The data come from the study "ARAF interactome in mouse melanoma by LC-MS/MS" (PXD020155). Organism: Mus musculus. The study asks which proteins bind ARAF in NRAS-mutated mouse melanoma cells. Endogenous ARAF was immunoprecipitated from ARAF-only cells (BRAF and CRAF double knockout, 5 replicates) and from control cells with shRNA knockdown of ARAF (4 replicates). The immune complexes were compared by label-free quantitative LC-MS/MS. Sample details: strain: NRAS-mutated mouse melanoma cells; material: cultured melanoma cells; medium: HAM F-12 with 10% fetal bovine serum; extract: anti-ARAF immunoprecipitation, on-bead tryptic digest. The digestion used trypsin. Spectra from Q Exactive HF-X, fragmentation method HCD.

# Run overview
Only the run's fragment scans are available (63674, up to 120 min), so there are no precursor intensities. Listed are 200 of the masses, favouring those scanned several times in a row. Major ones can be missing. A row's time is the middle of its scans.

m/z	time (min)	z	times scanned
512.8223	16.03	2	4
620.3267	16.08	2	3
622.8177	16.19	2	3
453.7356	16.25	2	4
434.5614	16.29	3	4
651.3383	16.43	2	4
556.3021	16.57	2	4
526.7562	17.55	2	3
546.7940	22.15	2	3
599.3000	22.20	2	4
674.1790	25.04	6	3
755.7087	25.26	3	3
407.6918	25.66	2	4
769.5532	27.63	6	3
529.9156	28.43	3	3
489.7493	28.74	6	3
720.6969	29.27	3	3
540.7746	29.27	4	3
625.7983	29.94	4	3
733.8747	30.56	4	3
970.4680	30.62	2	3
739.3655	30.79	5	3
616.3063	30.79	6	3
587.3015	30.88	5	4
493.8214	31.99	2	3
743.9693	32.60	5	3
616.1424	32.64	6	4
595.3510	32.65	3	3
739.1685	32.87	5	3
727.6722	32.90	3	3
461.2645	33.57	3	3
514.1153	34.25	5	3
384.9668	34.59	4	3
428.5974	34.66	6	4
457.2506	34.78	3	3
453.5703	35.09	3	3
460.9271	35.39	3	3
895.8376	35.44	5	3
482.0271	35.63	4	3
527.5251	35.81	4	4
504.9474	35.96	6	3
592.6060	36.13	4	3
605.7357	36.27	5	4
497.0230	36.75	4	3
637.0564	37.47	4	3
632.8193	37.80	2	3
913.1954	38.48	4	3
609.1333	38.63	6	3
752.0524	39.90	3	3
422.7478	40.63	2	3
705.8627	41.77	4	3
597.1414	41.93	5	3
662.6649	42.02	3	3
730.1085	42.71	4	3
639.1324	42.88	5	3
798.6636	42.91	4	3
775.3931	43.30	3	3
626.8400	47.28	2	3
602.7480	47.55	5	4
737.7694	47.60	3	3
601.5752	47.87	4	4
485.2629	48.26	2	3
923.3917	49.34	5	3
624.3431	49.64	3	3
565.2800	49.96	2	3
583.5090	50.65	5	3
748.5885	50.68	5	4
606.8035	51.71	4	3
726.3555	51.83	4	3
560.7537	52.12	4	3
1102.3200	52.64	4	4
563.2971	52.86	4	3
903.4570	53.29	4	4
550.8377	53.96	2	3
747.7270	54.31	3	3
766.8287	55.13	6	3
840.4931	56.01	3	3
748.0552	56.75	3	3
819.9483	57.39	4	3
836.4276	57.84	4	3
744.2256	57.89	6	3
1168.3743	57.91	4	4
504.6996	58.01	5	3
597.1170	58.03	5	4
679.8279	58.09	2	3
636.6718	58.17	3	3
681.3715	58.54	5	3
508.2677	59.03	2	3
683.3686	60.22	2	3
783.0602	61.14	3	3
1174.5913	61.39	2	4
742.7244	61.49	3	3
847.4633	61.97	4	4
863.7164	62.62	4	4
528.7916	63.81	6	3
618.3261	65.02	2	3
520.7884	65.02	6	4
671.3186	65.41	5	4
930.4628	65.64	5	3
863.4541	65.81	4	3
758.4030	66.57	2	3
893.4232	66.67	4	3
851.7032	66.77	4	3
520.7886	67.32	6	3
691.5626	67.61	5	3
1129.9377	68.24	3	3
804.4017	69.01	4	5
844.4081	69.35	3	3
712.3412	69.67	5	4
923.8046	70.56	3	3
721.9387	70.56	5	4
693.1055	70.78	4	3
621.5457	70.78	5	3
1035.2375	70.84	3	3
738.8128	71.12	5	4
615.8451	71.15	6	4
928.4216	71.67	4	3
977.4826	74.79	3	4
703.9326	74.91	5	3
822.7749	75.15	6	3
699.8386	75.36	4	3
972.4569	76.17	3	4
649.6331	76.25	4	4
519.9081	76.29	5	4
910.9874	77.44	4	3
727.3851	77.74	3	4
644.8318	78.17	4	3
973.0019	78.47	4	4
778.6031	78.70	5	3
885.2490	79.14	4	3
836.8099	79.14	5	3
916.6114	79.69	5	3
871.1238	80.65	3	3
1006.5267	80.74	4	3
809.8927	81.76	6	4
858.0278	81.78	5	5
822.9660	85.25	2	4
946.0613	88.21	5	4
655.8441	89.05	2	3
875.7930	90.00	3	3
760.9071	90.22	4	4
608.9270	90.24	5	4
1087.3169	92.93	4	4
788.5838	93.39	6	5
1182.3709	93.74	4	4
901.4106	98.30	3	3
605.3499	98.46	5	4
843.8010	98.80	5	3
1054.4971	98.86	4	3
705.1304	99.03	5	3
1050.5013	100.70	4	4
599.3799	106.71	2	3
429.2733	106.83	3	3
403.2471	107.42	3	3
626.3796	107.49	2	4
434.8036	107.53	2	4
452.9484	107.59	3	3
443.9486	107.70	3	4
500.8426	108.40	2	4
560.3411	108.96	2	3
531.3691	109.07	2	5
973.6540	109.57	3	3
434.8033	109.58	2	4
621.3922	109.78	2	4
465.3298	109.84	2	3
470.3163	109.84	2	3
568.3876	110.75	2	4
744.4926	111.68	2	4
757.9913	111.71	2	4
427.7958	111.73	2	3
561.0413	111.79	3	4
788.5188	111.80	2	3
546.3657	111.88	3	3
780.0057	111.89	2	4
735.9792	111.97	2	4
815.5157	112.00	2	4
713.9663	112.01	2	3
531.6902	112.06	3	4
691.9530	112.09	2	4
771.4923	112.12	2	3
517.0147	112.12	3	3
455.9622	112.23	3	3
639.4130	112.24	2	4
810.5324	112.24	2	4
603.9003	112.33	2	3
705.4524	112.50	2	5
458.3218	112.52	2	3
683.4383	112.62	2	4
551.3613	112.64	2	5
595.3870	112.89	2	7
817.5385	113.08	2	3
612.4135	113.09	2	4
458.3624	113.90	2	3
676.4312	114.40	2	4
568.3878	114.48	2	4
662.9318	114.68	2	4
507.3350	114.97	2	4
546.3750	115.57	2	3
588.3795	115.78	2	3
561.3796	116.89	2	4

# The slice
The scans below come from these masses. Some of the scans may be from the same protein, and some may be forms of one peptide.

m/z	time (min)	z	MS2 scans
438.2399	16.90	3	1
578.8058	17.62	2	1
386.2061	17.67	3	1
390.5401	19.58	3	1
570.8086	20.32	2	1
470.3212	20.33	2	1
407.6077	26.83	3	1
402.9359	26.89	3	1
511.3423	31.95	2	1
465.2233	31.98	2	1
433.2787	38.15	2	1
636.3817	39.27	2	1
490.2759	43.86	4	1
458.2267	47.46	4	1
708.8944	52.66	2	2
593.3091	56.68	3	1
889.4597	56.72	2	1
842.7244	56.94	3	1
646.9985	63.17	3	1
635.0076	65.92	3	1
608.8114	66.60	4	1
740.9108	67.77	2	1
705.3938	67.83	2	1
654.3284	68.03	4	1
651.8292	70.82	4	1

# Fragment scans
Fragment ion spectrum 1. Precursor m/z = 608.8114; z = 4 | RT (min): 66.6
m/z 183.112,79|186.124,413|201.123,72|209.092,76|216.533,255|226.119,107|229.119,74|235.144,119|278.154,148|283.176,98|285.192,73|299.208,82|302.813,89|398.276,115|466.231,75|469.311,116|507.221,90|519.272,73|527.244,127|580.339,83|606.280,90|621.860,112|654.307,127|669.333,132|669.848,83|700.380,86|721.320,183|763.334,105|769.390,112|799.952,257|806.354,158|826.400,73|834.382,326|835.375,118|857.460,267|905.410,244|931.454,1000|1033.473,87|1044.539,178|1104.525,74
Peak assignments: 931.454 -> y8, 186.124 -> int. GK, 834.382 -> b7, 905.410 -> b8, 721.320 -> y6, 1044.539 -> y9, 278.154 -> y2, 654.307 -> int. PLDVND, 235.144 -> a2, 398.276 -> int. VGKI, 763.334 -> b6, 507.221 -> y4, 606.280 -> y5, 1033.473 -> b9, 700.380 -> y13^2+, 299.208 -> int. GKI, 466.231 -> y8^2+, 229.119 -> int. LD, 1104.525 -> b10, 285.192 -> int. VGK, 201.123 -> int. LD-CO
Best match: VYFHTDAAQAVGKIPLDVNDMK [near certain, 99%]
From: Cysteine desulfurase (Nfs1, Q9Z1J3)

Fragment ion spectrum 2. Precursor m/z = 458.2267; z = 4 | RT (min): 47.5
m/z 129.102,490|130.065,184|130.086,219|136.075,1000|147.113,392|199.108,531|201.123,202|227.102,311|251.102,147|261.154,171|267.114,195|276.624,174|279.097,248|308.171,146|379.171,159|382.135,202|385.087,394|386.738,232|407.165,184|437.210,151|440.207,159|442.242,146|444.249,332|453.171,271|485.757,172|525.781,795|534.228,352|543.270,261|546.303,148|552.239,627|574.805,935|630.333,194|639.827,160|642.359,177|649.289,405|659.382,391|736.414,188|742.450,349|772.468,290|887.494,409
Peak assignments: 136.075 -> Imm-Y, 525.781 -> y8^2+, 552.239 -> b5, 129.102 -> y1-H2O, 887.494 -> y7, 649.289 -> b6, 147.113 -> y1, 659.382 -> y5, 534.228 -> b5-H2O, 444.249 -> y7^2+, 772.468 -> y6, 453.171 -> int. AHED, 279.097 -> int. YD, 386.738 -> y6^2+, 130.086 -> y1-NH3, 382.135 -> int. HED, 642.359 -> y5-NH3, 276.624 -> b5^2+, 261.154 -> y2, 639.827 -> y10^2+, 437.210 -> b4, 546.303 -> y4, 251.102 -> int. YD-CO, 308.171 -> b3
Best match: VAHEDPMYDIIRENK [near certain, 99%]
From: Retinitis pigmentosa 9 protein homolog (rp9, P97762)

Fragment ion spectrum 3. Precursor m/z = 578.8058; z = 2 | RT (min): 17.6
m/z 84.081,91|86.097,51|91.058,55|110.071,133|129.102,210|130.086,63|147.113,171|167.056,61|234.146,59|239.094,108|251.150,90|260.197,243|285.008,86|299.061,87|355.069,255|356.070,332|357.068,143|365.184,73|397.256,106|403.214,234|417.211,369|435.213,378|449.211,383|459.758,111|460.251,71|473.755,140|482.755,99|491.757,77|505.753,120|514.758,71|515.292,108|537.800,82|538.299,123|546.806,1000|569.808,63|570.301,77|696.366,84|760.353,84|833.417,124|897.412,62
Peak assignments: 546.806 -> prec-CH4SO^2+, 449.211 -> b7^2+, 260.197 -> y2, 129.102 -> a2, 147.113 -> y1, 110.071 -> Imm-H, 833.417 -> b7-CH4SO, 505.753 -> b8^2+, 397.256 -> y3, 84.081 -> Imm-K-NH3, 760.353 -> b6, 130.086 -> y1-NH3, 897.412 -> b7, 86.097 -> Imm-L/I
Best match: VGM[Oxidation]RHYHLK [very likely, 90%]
From: Large ribosomal subunit protein uL15 (Rpl27a, P14115)

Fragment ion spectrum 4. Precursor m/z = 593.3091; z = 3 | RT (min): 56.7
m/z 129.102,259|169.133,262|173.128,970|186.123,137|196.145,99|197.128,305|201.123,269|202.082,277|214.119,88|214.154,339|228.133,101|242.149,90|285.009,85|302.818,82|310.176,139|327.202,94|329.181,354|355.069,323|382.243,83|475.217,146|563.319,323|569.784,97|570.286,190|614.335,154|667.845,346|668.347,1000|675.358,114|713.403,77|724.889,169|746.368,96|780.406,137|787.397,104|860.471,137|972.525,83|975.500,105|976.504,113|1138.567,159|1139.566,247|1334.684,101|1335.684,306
Peak assignments: 563.319 -> y5, 202.082 -> b2, 310.176 -> y2, 780.406 -> y14-NH3^2+, 675.358 -> y12^2+
Best match: SNLNPDAKEFVPGVKY [very likely, 90%]
From: Polyadenylate-binding protein-interacting protein 2B (Paip2b, Q91W45)
Likely also present: TVQIPVYDFVSHSRK (3+, m/z 592.65): 201.123 -> b2, 329.181 -> b3, 614.335 -> y5, 713.403 -> y6, 860.471 -> y7, 975.500 -> y8, 1138.567 -> y9, 1334.684 -> y11

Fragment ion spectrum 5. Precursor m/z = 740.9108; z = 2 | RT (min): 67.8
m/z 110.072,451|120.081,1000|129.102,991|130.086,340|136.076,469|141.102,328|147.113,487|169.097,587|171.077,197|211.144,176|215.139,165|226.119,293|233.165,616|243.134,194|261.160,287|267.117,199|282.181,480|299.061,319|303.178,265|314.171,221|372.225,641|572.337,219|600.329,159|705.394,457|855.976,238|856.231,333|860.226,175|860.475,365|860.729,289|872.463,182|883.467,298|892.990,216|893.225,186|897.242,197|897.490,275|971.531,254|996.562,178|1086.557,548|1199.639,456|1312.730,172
Peak assignments: 129.102 -> y1-H2O, 169.097 -> b2, 1086.557 -> y9, 147.113 -> y1, 282.181 -> b3, 136.076 -> Imm-Y, 705.394 -> y12^2+, 1199.639 -> y10, 130.086 -> y1-NH3, 141.102 -> a2, 971.531 -> y8, 314.171 -> int. DVV, 872.463 -> y7, 1312.730 -> y11, 600.329 -> y10^2+
Best match: APIIDVVRSGYYK [near certain, 99%]
From: Large ribosomal subunit protein uL15 (Rpl27a, P14115)

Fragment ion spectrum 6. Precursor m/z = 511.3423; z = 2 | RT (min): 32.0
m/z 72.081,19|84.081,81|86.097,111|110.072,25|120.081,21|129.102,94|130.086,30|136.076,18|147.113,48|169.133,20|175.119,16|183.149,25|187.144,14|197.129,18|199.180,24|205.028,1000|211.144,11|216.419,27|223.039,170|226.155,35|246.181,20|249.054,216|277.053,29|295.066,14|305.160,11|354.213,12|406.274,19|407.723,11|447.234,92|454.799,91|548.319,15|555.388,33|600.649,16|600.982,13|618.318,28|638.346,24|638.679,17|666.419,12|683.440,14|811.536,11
Peak assignments: 86.097 -> Imm-L/I, 129.102 -> y1-H2O, 454.799 -> y8^2+, 84.081 -> Imm-K-NH3, 147.113 -> y1, 555.388 -> y5, 130.086 -> y1-NH3, 183.149 -> a2, 246.181 -> y2, 72.081 -> Imm-V, 406.274 -> y7^2+, 683.440 -> y6, 666.419 -> y6-NH3, 811.536 -> y7, 211.144 -> b2
Best match: LPKQPVIVK [near certain, 99%]
From: Large ribosomal subunit protein uL15 (Rpl27a, P14115)

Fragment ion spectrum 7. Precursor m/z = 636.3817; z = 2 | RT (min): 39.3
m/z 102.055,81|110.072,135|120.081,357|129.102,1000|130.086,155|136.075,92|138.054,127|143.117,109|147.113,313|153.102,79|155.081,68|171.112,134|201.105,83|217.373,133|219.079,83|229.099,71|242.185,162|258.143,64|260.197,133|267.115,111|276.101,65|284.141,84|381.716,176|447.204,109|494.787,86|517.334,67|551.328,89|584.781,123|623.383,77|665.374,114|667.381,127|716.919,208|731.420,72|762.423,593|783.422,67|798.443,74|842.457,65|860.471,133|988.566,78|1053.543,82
Peak assignments: 129.102 -> y1-H2O, 147.113 -> y1, 242.185 -> y2-H2O, 130.086 -> y1-NH3, 171.112 -> b2, 260.197 -> y2, 860.471 -> y8, 143.117 -> a2, 551.328 -> y10^2+, 494.787 -> y9^2+, 102.055 -> Imm-E, 153.102 -> b2-H2O, 988.566 -> y9, 842.457 -> y8-H2O
Best match: AVLKEGTDVVIK [near certain, 99%]
From: Isoleucine--tRNA ligase, mitochondrial (Iars2, Q8BIJ6)
Likely also present: AM[Oxidation]GSFPPPPQAR (2+, m/z 636.31): 219.079 -> b2, 276.101 -> b3, 665.374 -> y6, 762.423 -> y7, 1053.543 -> y10

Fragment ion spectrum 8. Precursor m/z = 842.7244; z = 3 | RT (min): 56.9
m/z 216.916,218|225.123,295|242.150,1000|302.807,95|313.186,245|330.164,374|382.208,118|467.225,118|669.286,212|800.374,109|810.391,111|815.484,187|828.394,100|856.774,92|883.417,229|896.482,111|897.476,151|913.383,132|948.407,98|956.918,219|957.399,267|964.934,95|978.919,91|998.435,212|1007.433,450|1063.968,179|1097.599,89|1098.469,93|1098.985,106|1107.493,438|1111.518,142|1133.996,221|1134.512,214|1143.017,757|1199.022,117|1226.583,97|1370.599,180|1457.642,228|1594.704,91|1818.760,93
Peak assignments: 242.150 -> b2, 1143.017 -> y23^2+, 1007.433 -> y20^2+, 1107.493 -> y22^2+, 330.164 -> y3, 225.123 -> b2-NH3, 313.186 -> b3, 883.417 -> y8, 1457.642 -> y14, 1133.996 -> y23-H2O^2+, 956.918 -> y19^2+, 669.286 -> y6, 998.435 -> y9, 1370.599 -> y13, 1063.968 -> y21^2+, 1111.518 -> y10, 913.383 -> y18^2+, 382.208 -> b4-H2O, 467.225 -> y4, 1098.985 -> b22^2+, 828.394 -> b9-NH3, 1098.469 -> y22-H2O^2+, 1594.704 -> y15
Best match: LQASLTSGSSHSGSDLDTLSDHPDV [near certain, 99%]
From: CLOCK-interacting pacemaker (Cipc, Q8R0W1)

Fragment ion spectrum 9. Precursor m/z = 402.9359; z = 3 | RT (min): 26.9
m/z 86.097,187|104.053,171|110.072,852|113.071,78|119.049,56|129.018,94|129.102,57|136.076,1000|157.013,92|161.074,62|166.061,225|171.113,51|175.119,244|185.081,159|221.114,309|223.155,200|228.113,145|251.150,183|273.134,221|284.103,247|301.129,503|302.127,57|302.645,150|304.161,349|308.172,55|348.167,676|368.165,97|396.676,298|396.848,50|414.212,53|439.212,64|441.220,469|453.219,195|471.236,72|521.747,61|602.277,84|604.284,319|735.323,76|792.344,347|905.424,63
Peak assignments: 86.097 -> Imm-L/I, 129.102 -> y1-H2O
Best match: GKLPKQPVIVK [toss-up, 60%]
From: Large ribosomal subunit protein uL15 (Rpl27a, P14115), if the peptide is right
Likely also present: YHLGMYHER (3+, m/z 402.52): 175.119 -> y1, 301.129 -> b2, 304.161 -> y2, 414.212 -> b3, 441.220 -> y3, 471.236 -> b4, 602.277 -> b5, 604.284 -> y4, 735.323 -> y5, 792.344 -> y6, 905.424 -> y7

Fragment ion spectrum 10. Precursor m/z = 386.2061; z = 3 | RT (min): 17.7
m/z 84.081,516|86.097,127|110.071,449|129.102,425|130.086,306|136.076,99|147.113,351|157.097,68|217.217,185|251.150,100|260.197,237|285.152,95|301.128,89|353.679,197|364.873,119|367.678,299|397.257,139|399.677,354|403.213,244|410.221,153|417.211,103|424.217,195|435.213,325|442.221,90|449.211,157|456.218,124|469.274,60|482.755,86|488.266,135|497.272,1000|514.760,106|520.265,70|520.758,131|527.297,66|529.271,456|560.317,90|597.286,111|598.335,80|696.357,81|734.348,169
The same neutral mass as scan 3, in a different charge state and at about the same time. Recurring here: scan 3's b7^2+, y1, y2 and y3.
Peak assignments: 497.272 -> y8-CH4SO^2+, 84.081 -> Imm-K-NH3, 529.271 -> y8^2+, 110.071 -> Imm-H, 129.102 -> a2, 147.113 -> y1, 130.086 -> y1-NH3, 260.197 -> y2, 449.211 -> b7^2+, 397.257 -> y3, 520.758 -> y8-NH3^2+, 86.097 -> Imm-L/I, 364.873 -> prec-CH4SO^3+, 597.286 -> b5, 136.076 -> Imm-Y, 442.221 -> b4-H2O, 560.317 -> y4, 696.357 -> b6-CH4SO, 157.097 -> b2
Best match: VGM[Oxidation]RHYHLK [near certain, 99%]
From: Large ribosomal subunit protein uL15 (Rpl27a, P14115)

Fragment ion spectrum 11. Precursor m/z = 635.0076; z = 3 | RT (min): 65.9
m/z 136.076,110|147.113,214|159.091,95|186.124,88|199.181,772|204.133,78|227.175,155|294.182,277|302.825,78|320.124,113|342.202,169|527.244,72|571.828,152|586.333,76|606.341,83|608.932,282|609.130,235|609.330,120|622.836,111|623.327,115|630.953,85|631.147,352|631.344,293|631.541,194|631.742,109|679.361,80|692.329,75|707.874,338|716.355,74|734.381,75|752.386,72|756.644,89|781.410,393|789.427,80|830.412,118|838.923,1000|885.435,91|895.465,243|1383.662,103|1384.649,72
Peak assignments: 838.923 -> y15^2+, 199.181 -> a2, 781.410 -> y14^2+, 707.874 -> y13^2+, 294.182 -> y2, 895.465 -> y16^2+, 147.113 -> y1, 342.202 -> b3, 227.175 -> b2, 830.412 -> y15-NH3^2+, 320.124 -> int. DFG, 679.361 -> y12^2+
Best match: LIDFGIAHRIEAGSEFK [very likely, 90%]
From: Death-associated protein kinase 3 (Dapk3, O54784)

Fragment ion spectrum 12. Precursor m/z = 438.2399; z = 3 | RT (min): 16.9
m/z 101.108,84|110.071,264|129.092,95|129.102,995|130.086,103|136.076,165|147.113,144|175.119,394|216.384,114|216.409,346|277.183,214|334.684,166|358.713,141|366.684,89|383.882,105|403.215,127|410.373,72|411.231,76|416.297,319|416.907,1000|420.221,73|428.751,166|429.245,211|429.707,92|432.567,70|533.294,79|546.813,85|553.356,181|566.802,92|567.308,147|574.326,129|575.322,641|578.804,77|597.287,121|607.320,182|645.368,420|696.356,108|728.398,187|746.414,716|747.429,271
Relative to scan 10, this peptide measures about 156.10 Da heavier. Shared peaks include scan 10's b5. Shifted by that mass, divided by the ion's charge: scan 10's y2 to 416.297 (y3 here), y3 to 553.356 (y4 here), y8^2+ to 607.320 (y9^2+ here).
Peak assignments: 416.907 -> prec-CH4SO^3+, 129.102 -> a2, 575.322 -> y9-CH4SO^2+, 175.119 -> y1, 416.297 -> y3, 110.071 -> Imm-H, 277.183 -> y4^2+, 607.320 -> y9^2+, 553.356 -> y4, 136.076 -> Imm-Y, 358.713 -> y5^2+, 597.287 -> b5, 696.356 -> b6-CH4SO, 546.813 -> y8-CH4SO^2+, 101.108 -> Imm-K, 533.294 -> b5-CH4SO, 578.804 -> y8^2+, 432.567 -> prec-NH3^3+
Best match: VGM[Oxidation]RHYHLKR [near certain, 99%]
From: Large ribosomal subunit protein uL15 (Rpl27a, P14115)

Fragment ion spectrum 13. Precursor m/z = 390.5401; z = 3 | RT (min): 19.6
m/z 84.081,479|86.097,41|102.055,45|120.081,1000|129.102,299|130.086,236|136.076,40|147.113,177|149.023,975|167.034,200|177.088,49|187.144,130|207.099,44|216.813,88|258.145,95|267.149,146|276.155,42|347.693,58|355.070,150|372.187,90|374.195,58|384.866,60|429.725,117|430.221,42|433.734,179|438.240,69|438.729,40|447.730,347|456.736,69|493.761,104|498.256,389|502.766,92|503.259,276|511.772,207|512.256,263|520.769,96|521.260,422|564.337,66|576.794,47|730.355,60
Peak assignments: 120.081 -> Imm-F, 84.081 -> Imm-K-NH3, 447.730 -> b7^2+, 129.102 -> y1-H2O, 512.256 -> b8^2+, 130.086 -> y1-NH3, 511.772 -> y8^2+, 147.113 -> y1, 267.149 -> a2, 429.725 -> y7-NH3^2+, 258.145 -> y2-H2O, 502.766 -> y8-H2O^2+, 438.240 -> y7^2+, 384.866 -> prec-NH3^3+, 347.693 -> b5^2+, 102.055 -> Imm-E, 276.155 -> y2, 438.729 -> b7-H2O^2+
Best match: FFSRRAEEK [near certain, 99%]
From: Large ribosomal subunit protein uL15 (Rpl27a, P14115)

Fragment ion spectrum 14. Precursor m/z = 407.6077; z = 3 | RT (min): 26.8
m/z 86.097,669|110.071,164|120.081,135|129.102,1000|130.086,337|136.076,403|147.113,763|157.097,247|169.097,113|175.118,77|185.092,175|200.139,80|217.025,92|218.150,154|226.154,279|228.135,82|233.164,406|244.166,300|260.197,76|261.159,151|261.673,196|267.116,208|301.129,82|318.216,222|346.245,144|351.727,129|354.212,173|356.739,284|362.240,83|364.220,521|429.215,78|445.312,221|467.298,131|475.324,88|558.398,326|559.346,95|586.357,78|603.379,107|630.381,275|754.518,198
Against scan 6, the neutral mass is about 199.13 Da heavier. Recurring here: that scan's y1. Moved by the same mass: that scan's y2 to 445.312 (y4 here), y5 to 754.518 (y7 here).
Peak assignments: 129.102 -> y1-H2O, 147.113 -> y1, 86.097 -> Imm-L/I, 130.086 -> y1-NH3, 558.398 -> y5, 445.312 -> y4, 754.518 -> y7, 354.212 -> int. PKQ, 218.150 -> y2, 346.245 -> y3, 467.298 -> b4, 200.139 -> y2-H2O
Best match: LPKQPVIVKAK [near certain, 99%]
From: Large ribosomal subunit protein uL15 (Rpl27a, P14115)

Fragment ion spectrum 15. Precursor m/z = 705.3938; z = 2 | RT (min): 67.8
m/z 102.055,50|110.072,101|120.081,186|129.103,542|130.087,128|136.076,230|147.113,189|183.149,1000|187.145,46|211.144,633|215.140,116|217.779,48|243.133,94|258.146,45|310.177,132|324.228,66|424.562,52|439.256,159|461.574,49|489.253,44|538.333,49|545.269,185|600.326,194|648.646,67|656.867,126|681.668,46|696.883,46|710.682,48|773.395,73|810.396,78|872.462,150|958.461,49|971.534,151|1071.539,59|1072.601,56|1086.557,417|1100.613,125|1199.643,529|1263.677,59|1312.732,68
Compared with scan 5, the neutral mass is about 71.03 Da lighter. The peaks in common include that scan's y1, y7, y8, y9, y10, y10^2+ and y11. Shifted by that mass: that scan's b3 to 211.144 (b2 here).
Peak assignments: 183.149 -> a2, 211.144 -> b2, 129.103 -> y1-H2O, 1199.643 -> y10, 1086.557 -> y9, 136.076 -> Imm-Y, 600.326 -> y10^2+, 147.113 -> y1, 439.256 -> b4, 971.534 -> y8, 872.462 -> y7, 310.177 -> y2, 130.087 -> y1-NH3, 656.867 -> y11^2+, 1100.613 -> b10, 773.395 -> y6, 1312.732 -> y11, 324.228 -> b3, 1263.677 -> b11, 696.883 -> prec-NH3^2+
Best match: PIIDVVRSGYYK [near certain, 99%]
From: Large ribosomal subunit protein uL15 (Rpl27a, P14115)

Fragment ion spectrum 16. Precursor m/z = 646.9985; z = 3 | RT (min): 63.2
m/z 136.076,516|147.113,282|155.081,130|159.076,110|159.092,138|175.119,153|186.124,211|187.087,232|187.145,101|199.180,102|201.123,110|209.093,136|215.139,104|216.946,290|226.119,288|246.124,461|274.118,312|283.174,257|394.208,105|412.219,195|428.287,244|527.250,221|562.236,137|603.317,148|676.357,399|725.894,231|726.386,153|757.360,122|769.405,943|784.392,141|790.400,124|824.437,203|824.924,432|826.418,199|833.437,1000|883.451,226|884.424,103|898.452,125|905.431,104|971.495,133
Peak assignments: 833.437 -> y14^2+, 769.405 -> y13^2+, 246.124 -> a2, 824.924 -> y14-NH3^2+, 676.357 -> y11^2+, 274.118 -> b2, 226.119 -> int. QP, 725.894 -> y12^2+, 824.437 -> y14-H2O^2+, 175.119 -> y1, 159.092 -> Imm-W, 201.123 -> int. VT, 159.076 -> int. AS
Best match: SWQSVTFERQPASFIR [very likely, 90%]
From: BTB/POZ domain-containing protein 9 (Btbd9, Q8C726)

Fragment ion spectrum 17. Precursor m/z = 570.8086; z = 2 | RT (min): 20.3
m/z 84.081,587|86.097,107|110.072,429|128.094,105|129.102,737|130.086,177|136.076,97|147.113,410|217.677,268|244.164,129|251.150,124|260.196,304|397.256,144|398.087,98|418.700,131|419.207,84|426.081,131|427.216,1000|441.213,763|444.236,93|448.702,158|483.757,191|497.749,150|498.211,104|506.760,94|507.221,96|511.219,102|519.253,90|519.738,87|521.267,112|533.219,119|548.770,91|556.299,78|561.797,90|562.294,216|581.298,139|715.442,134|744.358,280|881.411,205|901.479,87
Against scan 10, this peptide measures about 15.99 Da lighter. Recurring here: scan 10's y1, y2 and y3. Moved by the same mass, divided by the ion's charge: that scan's b5 to 581.298, b7^2+ to 441.213, y8^2+ to 521.267.
Peak assignments: 427.216 -> b4-NH3, 441.213 -> b7^2+, 129.102 -> a2, 84.081 -> Imm-K-NH3, 110.072 -> Imm-H, 147.113 -> y1, 260.196 -> y2, 744.358 -> b6, 562.294 -> prec-NH3^2+, 881.411 -> b7, 130.086 -> y1-NH3, 497.749 -> b8^2+, 397.256 -> y3, 581.298 -> b5, 251.150 -> int. HL, 521.267 -> y8^2+, 86.097 -> Imm-L/I, 136.076 -> Imm-Y, 444.236 -> b4, 561.797 -> prec-H2O^2+
Best match: VGMRHYHLK [near certain, 98%]
From: Large ribosomal subunit protein uL15 (Rpl27a, P14115)

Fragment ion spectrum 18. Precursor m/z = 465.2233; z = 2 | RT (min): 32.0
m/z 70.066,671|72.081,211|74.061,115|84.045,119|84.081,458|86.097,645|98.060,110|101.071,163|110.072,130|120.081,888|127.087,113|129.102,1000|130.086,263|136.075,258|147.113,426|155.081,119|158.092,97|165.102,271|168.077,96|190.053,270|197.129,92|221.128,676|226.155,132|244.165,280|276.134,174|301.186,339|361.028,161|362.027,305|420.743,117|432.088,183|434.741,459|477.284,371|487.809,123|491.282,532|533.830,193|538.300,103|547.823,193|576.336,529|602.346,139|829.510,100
Peak assignments: -
Best match: unassigned

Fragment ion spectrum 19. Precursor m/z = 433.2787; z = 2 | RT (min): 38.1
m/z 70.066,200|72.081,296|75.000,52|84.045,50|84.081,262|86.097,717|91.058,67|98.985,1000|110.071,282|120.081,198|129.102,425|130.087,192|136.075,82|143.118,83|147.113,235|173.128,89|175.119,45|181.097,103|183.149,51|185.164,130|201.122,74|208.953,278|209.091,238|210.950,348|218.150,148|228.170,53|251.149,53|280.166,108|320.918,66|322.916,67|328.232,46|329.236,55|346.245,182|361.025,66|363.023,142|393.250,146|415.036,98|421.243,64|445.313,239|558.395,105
Relative to scan 14, the neutral mass is about 355.26 Da lighter. Recurring here: scan 14's y1, y2, y3, y4 and y5.
Peak assignments: 86.097 -> Imm-L/I, 129.102 -> y1-H2O, 72.081 -> Imm-V, 84.081 -> Imm-K-NH3, 445.313 -> y4, 209.091 -> b2, 147.113 -> y1, 70.066 -> Imm-P, 130.087 -> y1-NH3, 346.245 -> y3, 218.150 -> y2, 393.250 -> a4, 280.166 -> a3, 558.395 -> y5, 181.097 -> a2, 201.122 -> y2-NH3, 421.243 -> b4, 329.236 -> y6^2+, 228.170 -> int. VK, 84.045 -> a1, 328.232 -> y3-H2O
Best match: [Gln->pyro-Glu]-QPVIVKAK [near certain, 99%]
From: Large ribosomal subunit protein uL15 (Rpl27a, P14115)

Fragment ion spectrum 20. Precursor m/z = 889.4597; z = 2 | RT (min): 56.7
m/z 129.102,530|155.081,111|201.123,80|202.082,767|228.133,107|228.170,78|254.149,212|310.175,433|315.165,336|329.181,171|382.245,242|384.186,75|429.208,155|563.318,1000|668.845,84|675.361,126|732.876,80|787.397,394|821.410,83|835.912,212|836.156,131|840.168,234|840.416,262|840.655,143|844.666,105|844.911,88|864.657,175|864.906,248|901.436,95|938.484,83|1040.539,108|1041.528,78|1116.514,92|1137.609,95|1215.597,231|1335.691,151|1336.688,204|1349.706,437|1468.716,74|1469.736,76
Same neutral mass as scan 4, in a different charge state and at about the same time. Shared peaks include that scan's b2, y2, y5 and y12^2+.
Peak assignments: 563.318 -> y5, 202.082 -> b2, 1349.706 -> y12, 310.175 -> y2, 315.165 -> b3, 840.416 -> b8, 382.245 -> int. PGVK, 1215.597 -> b11, 254.149 -> int. VPG, 329.181 -> int. AKE, 429.208 -> b4, 675.361 -> y12^2+, 155.081 -> int. PG, 228.133 -> int. NL, 228.170 -> int. VK
Best match: SNLNPDAKEFVPGVKY [near certain, 99%]
From: Polyadenylate-binding protein-interacting protein 2B (Paip2b, Q91W45)

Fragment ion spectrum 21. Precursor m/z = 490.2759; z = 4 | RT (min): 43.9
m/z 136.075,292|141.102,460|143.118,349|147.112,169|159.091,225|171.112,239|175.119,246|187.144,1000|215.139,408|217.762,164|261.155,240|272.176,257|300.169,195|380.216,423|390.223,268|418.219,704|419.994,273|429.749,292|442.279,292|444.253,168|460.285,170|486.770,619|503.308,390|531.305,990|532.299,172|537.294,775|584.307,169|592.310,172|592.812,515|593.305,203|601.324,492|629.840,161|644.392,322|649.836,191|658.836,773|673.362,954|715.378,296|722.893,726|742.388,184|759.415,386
Peak assignments: 673.362 -> y12^2+, 722.893 -> y13^2+, 390.223 -> y14^4+, 272.176 -> a2, 261.155 -> y2, 159.091 -> Imm-W, 300.169 -> b2, 460.285 -> y4, 147.112 -> y1, 629.840 -> y11^2+
Best match: LWTLVSEQTRVNAAKNK [very likely, 90%]
From: Large ribosomal subunit protein uL15 (Rpl27a, P14115)

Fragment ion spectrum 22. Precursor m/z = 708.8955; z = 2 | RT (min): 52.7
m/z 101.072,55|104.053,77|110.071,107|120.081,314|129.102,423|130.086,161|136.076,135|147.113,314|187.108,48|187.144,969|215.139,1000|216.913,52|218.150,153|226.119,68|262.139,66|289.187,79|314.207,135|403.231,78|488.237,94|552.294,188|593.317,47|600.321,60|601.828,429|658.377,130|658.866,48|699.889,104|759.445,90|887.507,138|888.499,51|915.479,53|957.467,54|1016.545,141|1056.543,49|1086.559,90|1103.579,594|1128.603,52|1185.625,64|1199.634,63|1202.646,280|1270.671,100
Peak assignments: 215.139 -> b2, 187.144 -> a2, 1103.579 -> y10, 601.828 -> y11^2+, 129.102 -> y1-H2O, 147.113 -> y1, 1202.646 -> y11, 552.294 -> y10^2+, 130.086 -> y1-NH3, 218.150 -> y2, 1016.545 -> y9, 887.507 -> y8, 314.207 -> b3, 658.377 -> y12^2+, 699.889 -> prec-H2O^2+, 1270.671 -> b12, 1086.559 -> y10-NH3, 759.445 -> y7, 289.187 -> y3, 403.231 -> y4, 1185.625 -> y11-NH3, 1199.634 -> b11, 600.321 -> b11^2+, 101.072 -> Imm-Q, 915.479 -> b8, 1128.603 -> b10, 187.108 -> int. VS, 593.317 -> y11-NH3^2+
Best match: TLVSEQTRVNAAK [near certain, 99%]
From: Large ribosomal subunit protein uL15 (Rpl27a, P14115)

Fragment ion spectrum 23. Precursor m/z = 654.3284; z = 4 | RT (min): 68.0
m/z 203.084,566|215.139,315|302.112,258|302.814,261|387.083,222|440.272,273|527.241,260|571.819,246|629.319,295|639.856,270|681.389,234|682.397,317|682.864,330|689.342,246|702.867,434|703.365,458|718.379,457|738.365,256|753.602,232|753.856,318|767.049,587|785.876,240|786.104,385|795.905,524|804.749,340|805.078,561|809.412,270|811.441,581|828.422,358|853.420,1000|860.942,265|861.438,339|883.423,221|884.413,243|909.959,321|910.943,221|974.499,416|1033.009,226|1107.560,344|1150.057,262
Peak assignments: 767.049 -> y18^3+, 811.441 -> y6, 203.084 -> b2, 805.078 -> y19^3+ M+1, 974.499 -> y7, 828.422 -> y20^3+, 804.749 -> y19^3+, 682.397 -> y5, 440.272 -> y3, 1150.057 -> y18^2+, 689.342 -> b12-NH3^2+, 1033.009 -> y16^2+, 910.943 -> y14-NH3^2+
Best match: MALSFVQRTFNVDMYEEIHRK [very likely, 90%]
From: COP9 signalosome complex subunit 1 (Gps1, Q99LD4)

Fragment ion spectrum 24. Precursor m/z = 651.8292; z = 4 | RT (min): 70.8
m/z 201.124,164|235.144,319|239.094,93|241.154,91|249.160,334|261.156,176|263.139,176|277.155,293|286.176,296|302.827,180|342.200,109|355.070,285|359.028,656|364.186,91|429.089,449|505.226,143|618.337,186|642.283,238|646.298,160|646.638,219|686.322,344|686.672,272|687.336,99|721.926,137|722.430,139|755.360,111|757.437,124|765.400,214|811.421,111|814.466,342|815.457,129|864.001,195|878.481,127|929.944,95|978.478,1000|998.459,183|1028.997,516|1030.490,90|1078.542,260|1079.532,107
Peak assignments: 978.478 -> y18^2+, 1028.997 -> y19^2+, 286.176 -> b3, 1078.542 -> y20^2+, 642.283 -> y6, 998.459 -> y10, 261.156 -> y3, 505.226 -> y5, 755.360 -> y7, 811.421 -> y22^3+, 929.944 -> y17^2+, 364.186 -> int. YVT
Best match: TALYVTPLDRVTEFGGELHEDGGK [very likely, 90%]
From: CGG triplet repeat-binding protein 1 (Cggbp1, Q8BHG9)

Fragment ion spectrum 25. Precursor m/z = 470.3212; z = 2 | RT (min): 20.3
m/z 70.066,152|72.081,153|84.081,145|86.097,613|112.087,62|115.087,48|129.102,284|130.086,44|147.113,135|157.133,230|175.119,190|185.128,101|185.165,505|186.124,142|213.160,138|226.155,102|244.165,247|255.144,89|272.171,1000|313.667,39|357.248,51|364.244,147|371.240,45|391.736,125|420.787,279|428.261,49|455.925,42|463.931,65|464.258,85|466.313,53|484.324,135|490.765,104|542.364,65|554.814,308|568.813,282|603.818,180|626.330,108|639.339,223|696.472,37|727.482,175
Peak assignments: 86.097 -> Imm-L/I, 185.165 -> a2, 129.102 -> y1-H2O, 420.787 -> y8^2+, 244.165 -> y2, 727.482 -> y7, 72.081 -> Imm-V, 70.066 -> Imm-P, 364.244 -> y7^2+, 84.081 -> Imm-K-NH3, 213.160 -> b2, 147.113 -> y1, 226.155 -> y2-H2O, 542.364 -> y5, 357.248 -> y3, 371.240 -> int. GKGK, 130.086 -> y1-NH3, 696.472 -> b7
Best match: VLGKGKLPK [near certain, 99%]
From: Large ribosomal subunit protein uL15 (Rpl27a, P14115)

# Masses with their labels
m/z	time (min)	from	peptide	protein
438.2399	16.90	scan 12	VGM[Oxidation]RHYHLKR	Rpl27a
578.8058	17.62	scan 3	VGM[Oxidation]RHYHLK	Rpl27a
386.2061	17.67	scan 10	VGM[Oxidation]RHYHLK	Rpl27a
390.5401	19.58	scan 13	FFSRRAEEK	Rpl27a
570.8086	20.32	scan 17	VGMRHYHLK	Rpl27a
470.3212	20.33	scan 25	VLGKGKLPK	Rpl27a
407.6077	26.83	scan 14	LPKQPVIVKAK	Rpl27a
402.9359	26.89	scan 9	GKLPKQPVIVK (uncertain)	Rpl27a, if the peptide is right
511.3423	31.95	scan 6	LPKQPVIVK	Rpl27a
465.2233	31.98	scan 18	unknown	-
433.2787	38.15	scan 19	[Gln->pyro-Glu]-QPVIVKAK	Rpl27a
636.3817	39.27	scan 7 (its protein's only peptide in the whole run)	AVLKEGTDVVIK	Iars2 (rests on one peptide)
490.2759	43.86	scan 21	LWTLVSEQTRVNAAKNK	Rpl27a
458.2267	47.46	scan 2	VAHEDPMYDIIRENK	rp9
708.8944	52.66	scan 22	TLVSEQTRVNAAK	Rpl27a
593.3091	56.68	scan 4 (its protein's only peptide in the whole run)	SNLNPDAKEFVPGVKY	Paip2b (rests on one peptide)
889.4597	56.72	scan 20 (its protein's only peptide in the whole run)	SNLNPDAKEFVPGVKY	Paip2b (rests on one peptide)
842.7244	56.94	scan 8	LQASLTSGSSHSGSDLDTLSDHPDV	Cipc
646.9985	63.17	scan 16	SWQSVTFERQPASFIR	Btbd9
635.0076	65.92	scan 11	LIDFGIAHRIEAGSEFK	Dapk3
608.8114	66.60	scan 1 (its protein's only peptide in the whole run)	VYFHTDAAQAVGKIPLDVNDMK	Nfs1 (rests on one peptide)
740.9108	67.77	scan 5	APIIDVVRSGYYK	Rpl27a
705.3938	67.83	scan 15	PIIDVVRSGYYK	Rpl27a
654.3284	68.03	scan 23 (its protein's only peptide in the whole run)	MALSFVQRTFNVDMYEEIHRK	Gps1 (rests on one peptide)
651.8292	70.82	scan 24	TALYVTPLDRVTEFGGELHEDGGK	Cggbp1

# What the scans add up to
- Scans 3, 5, 6, 10, 12, 13, 14, 15, 17, 19, 21, 22 and 25: 11 peptides of Large ribosomal subunit protein uL15 (Rpl27a, P14115). These scans cover residues 56-65, 78-94 and 98-136 of its 148 residues. Scan 9 may belong here too.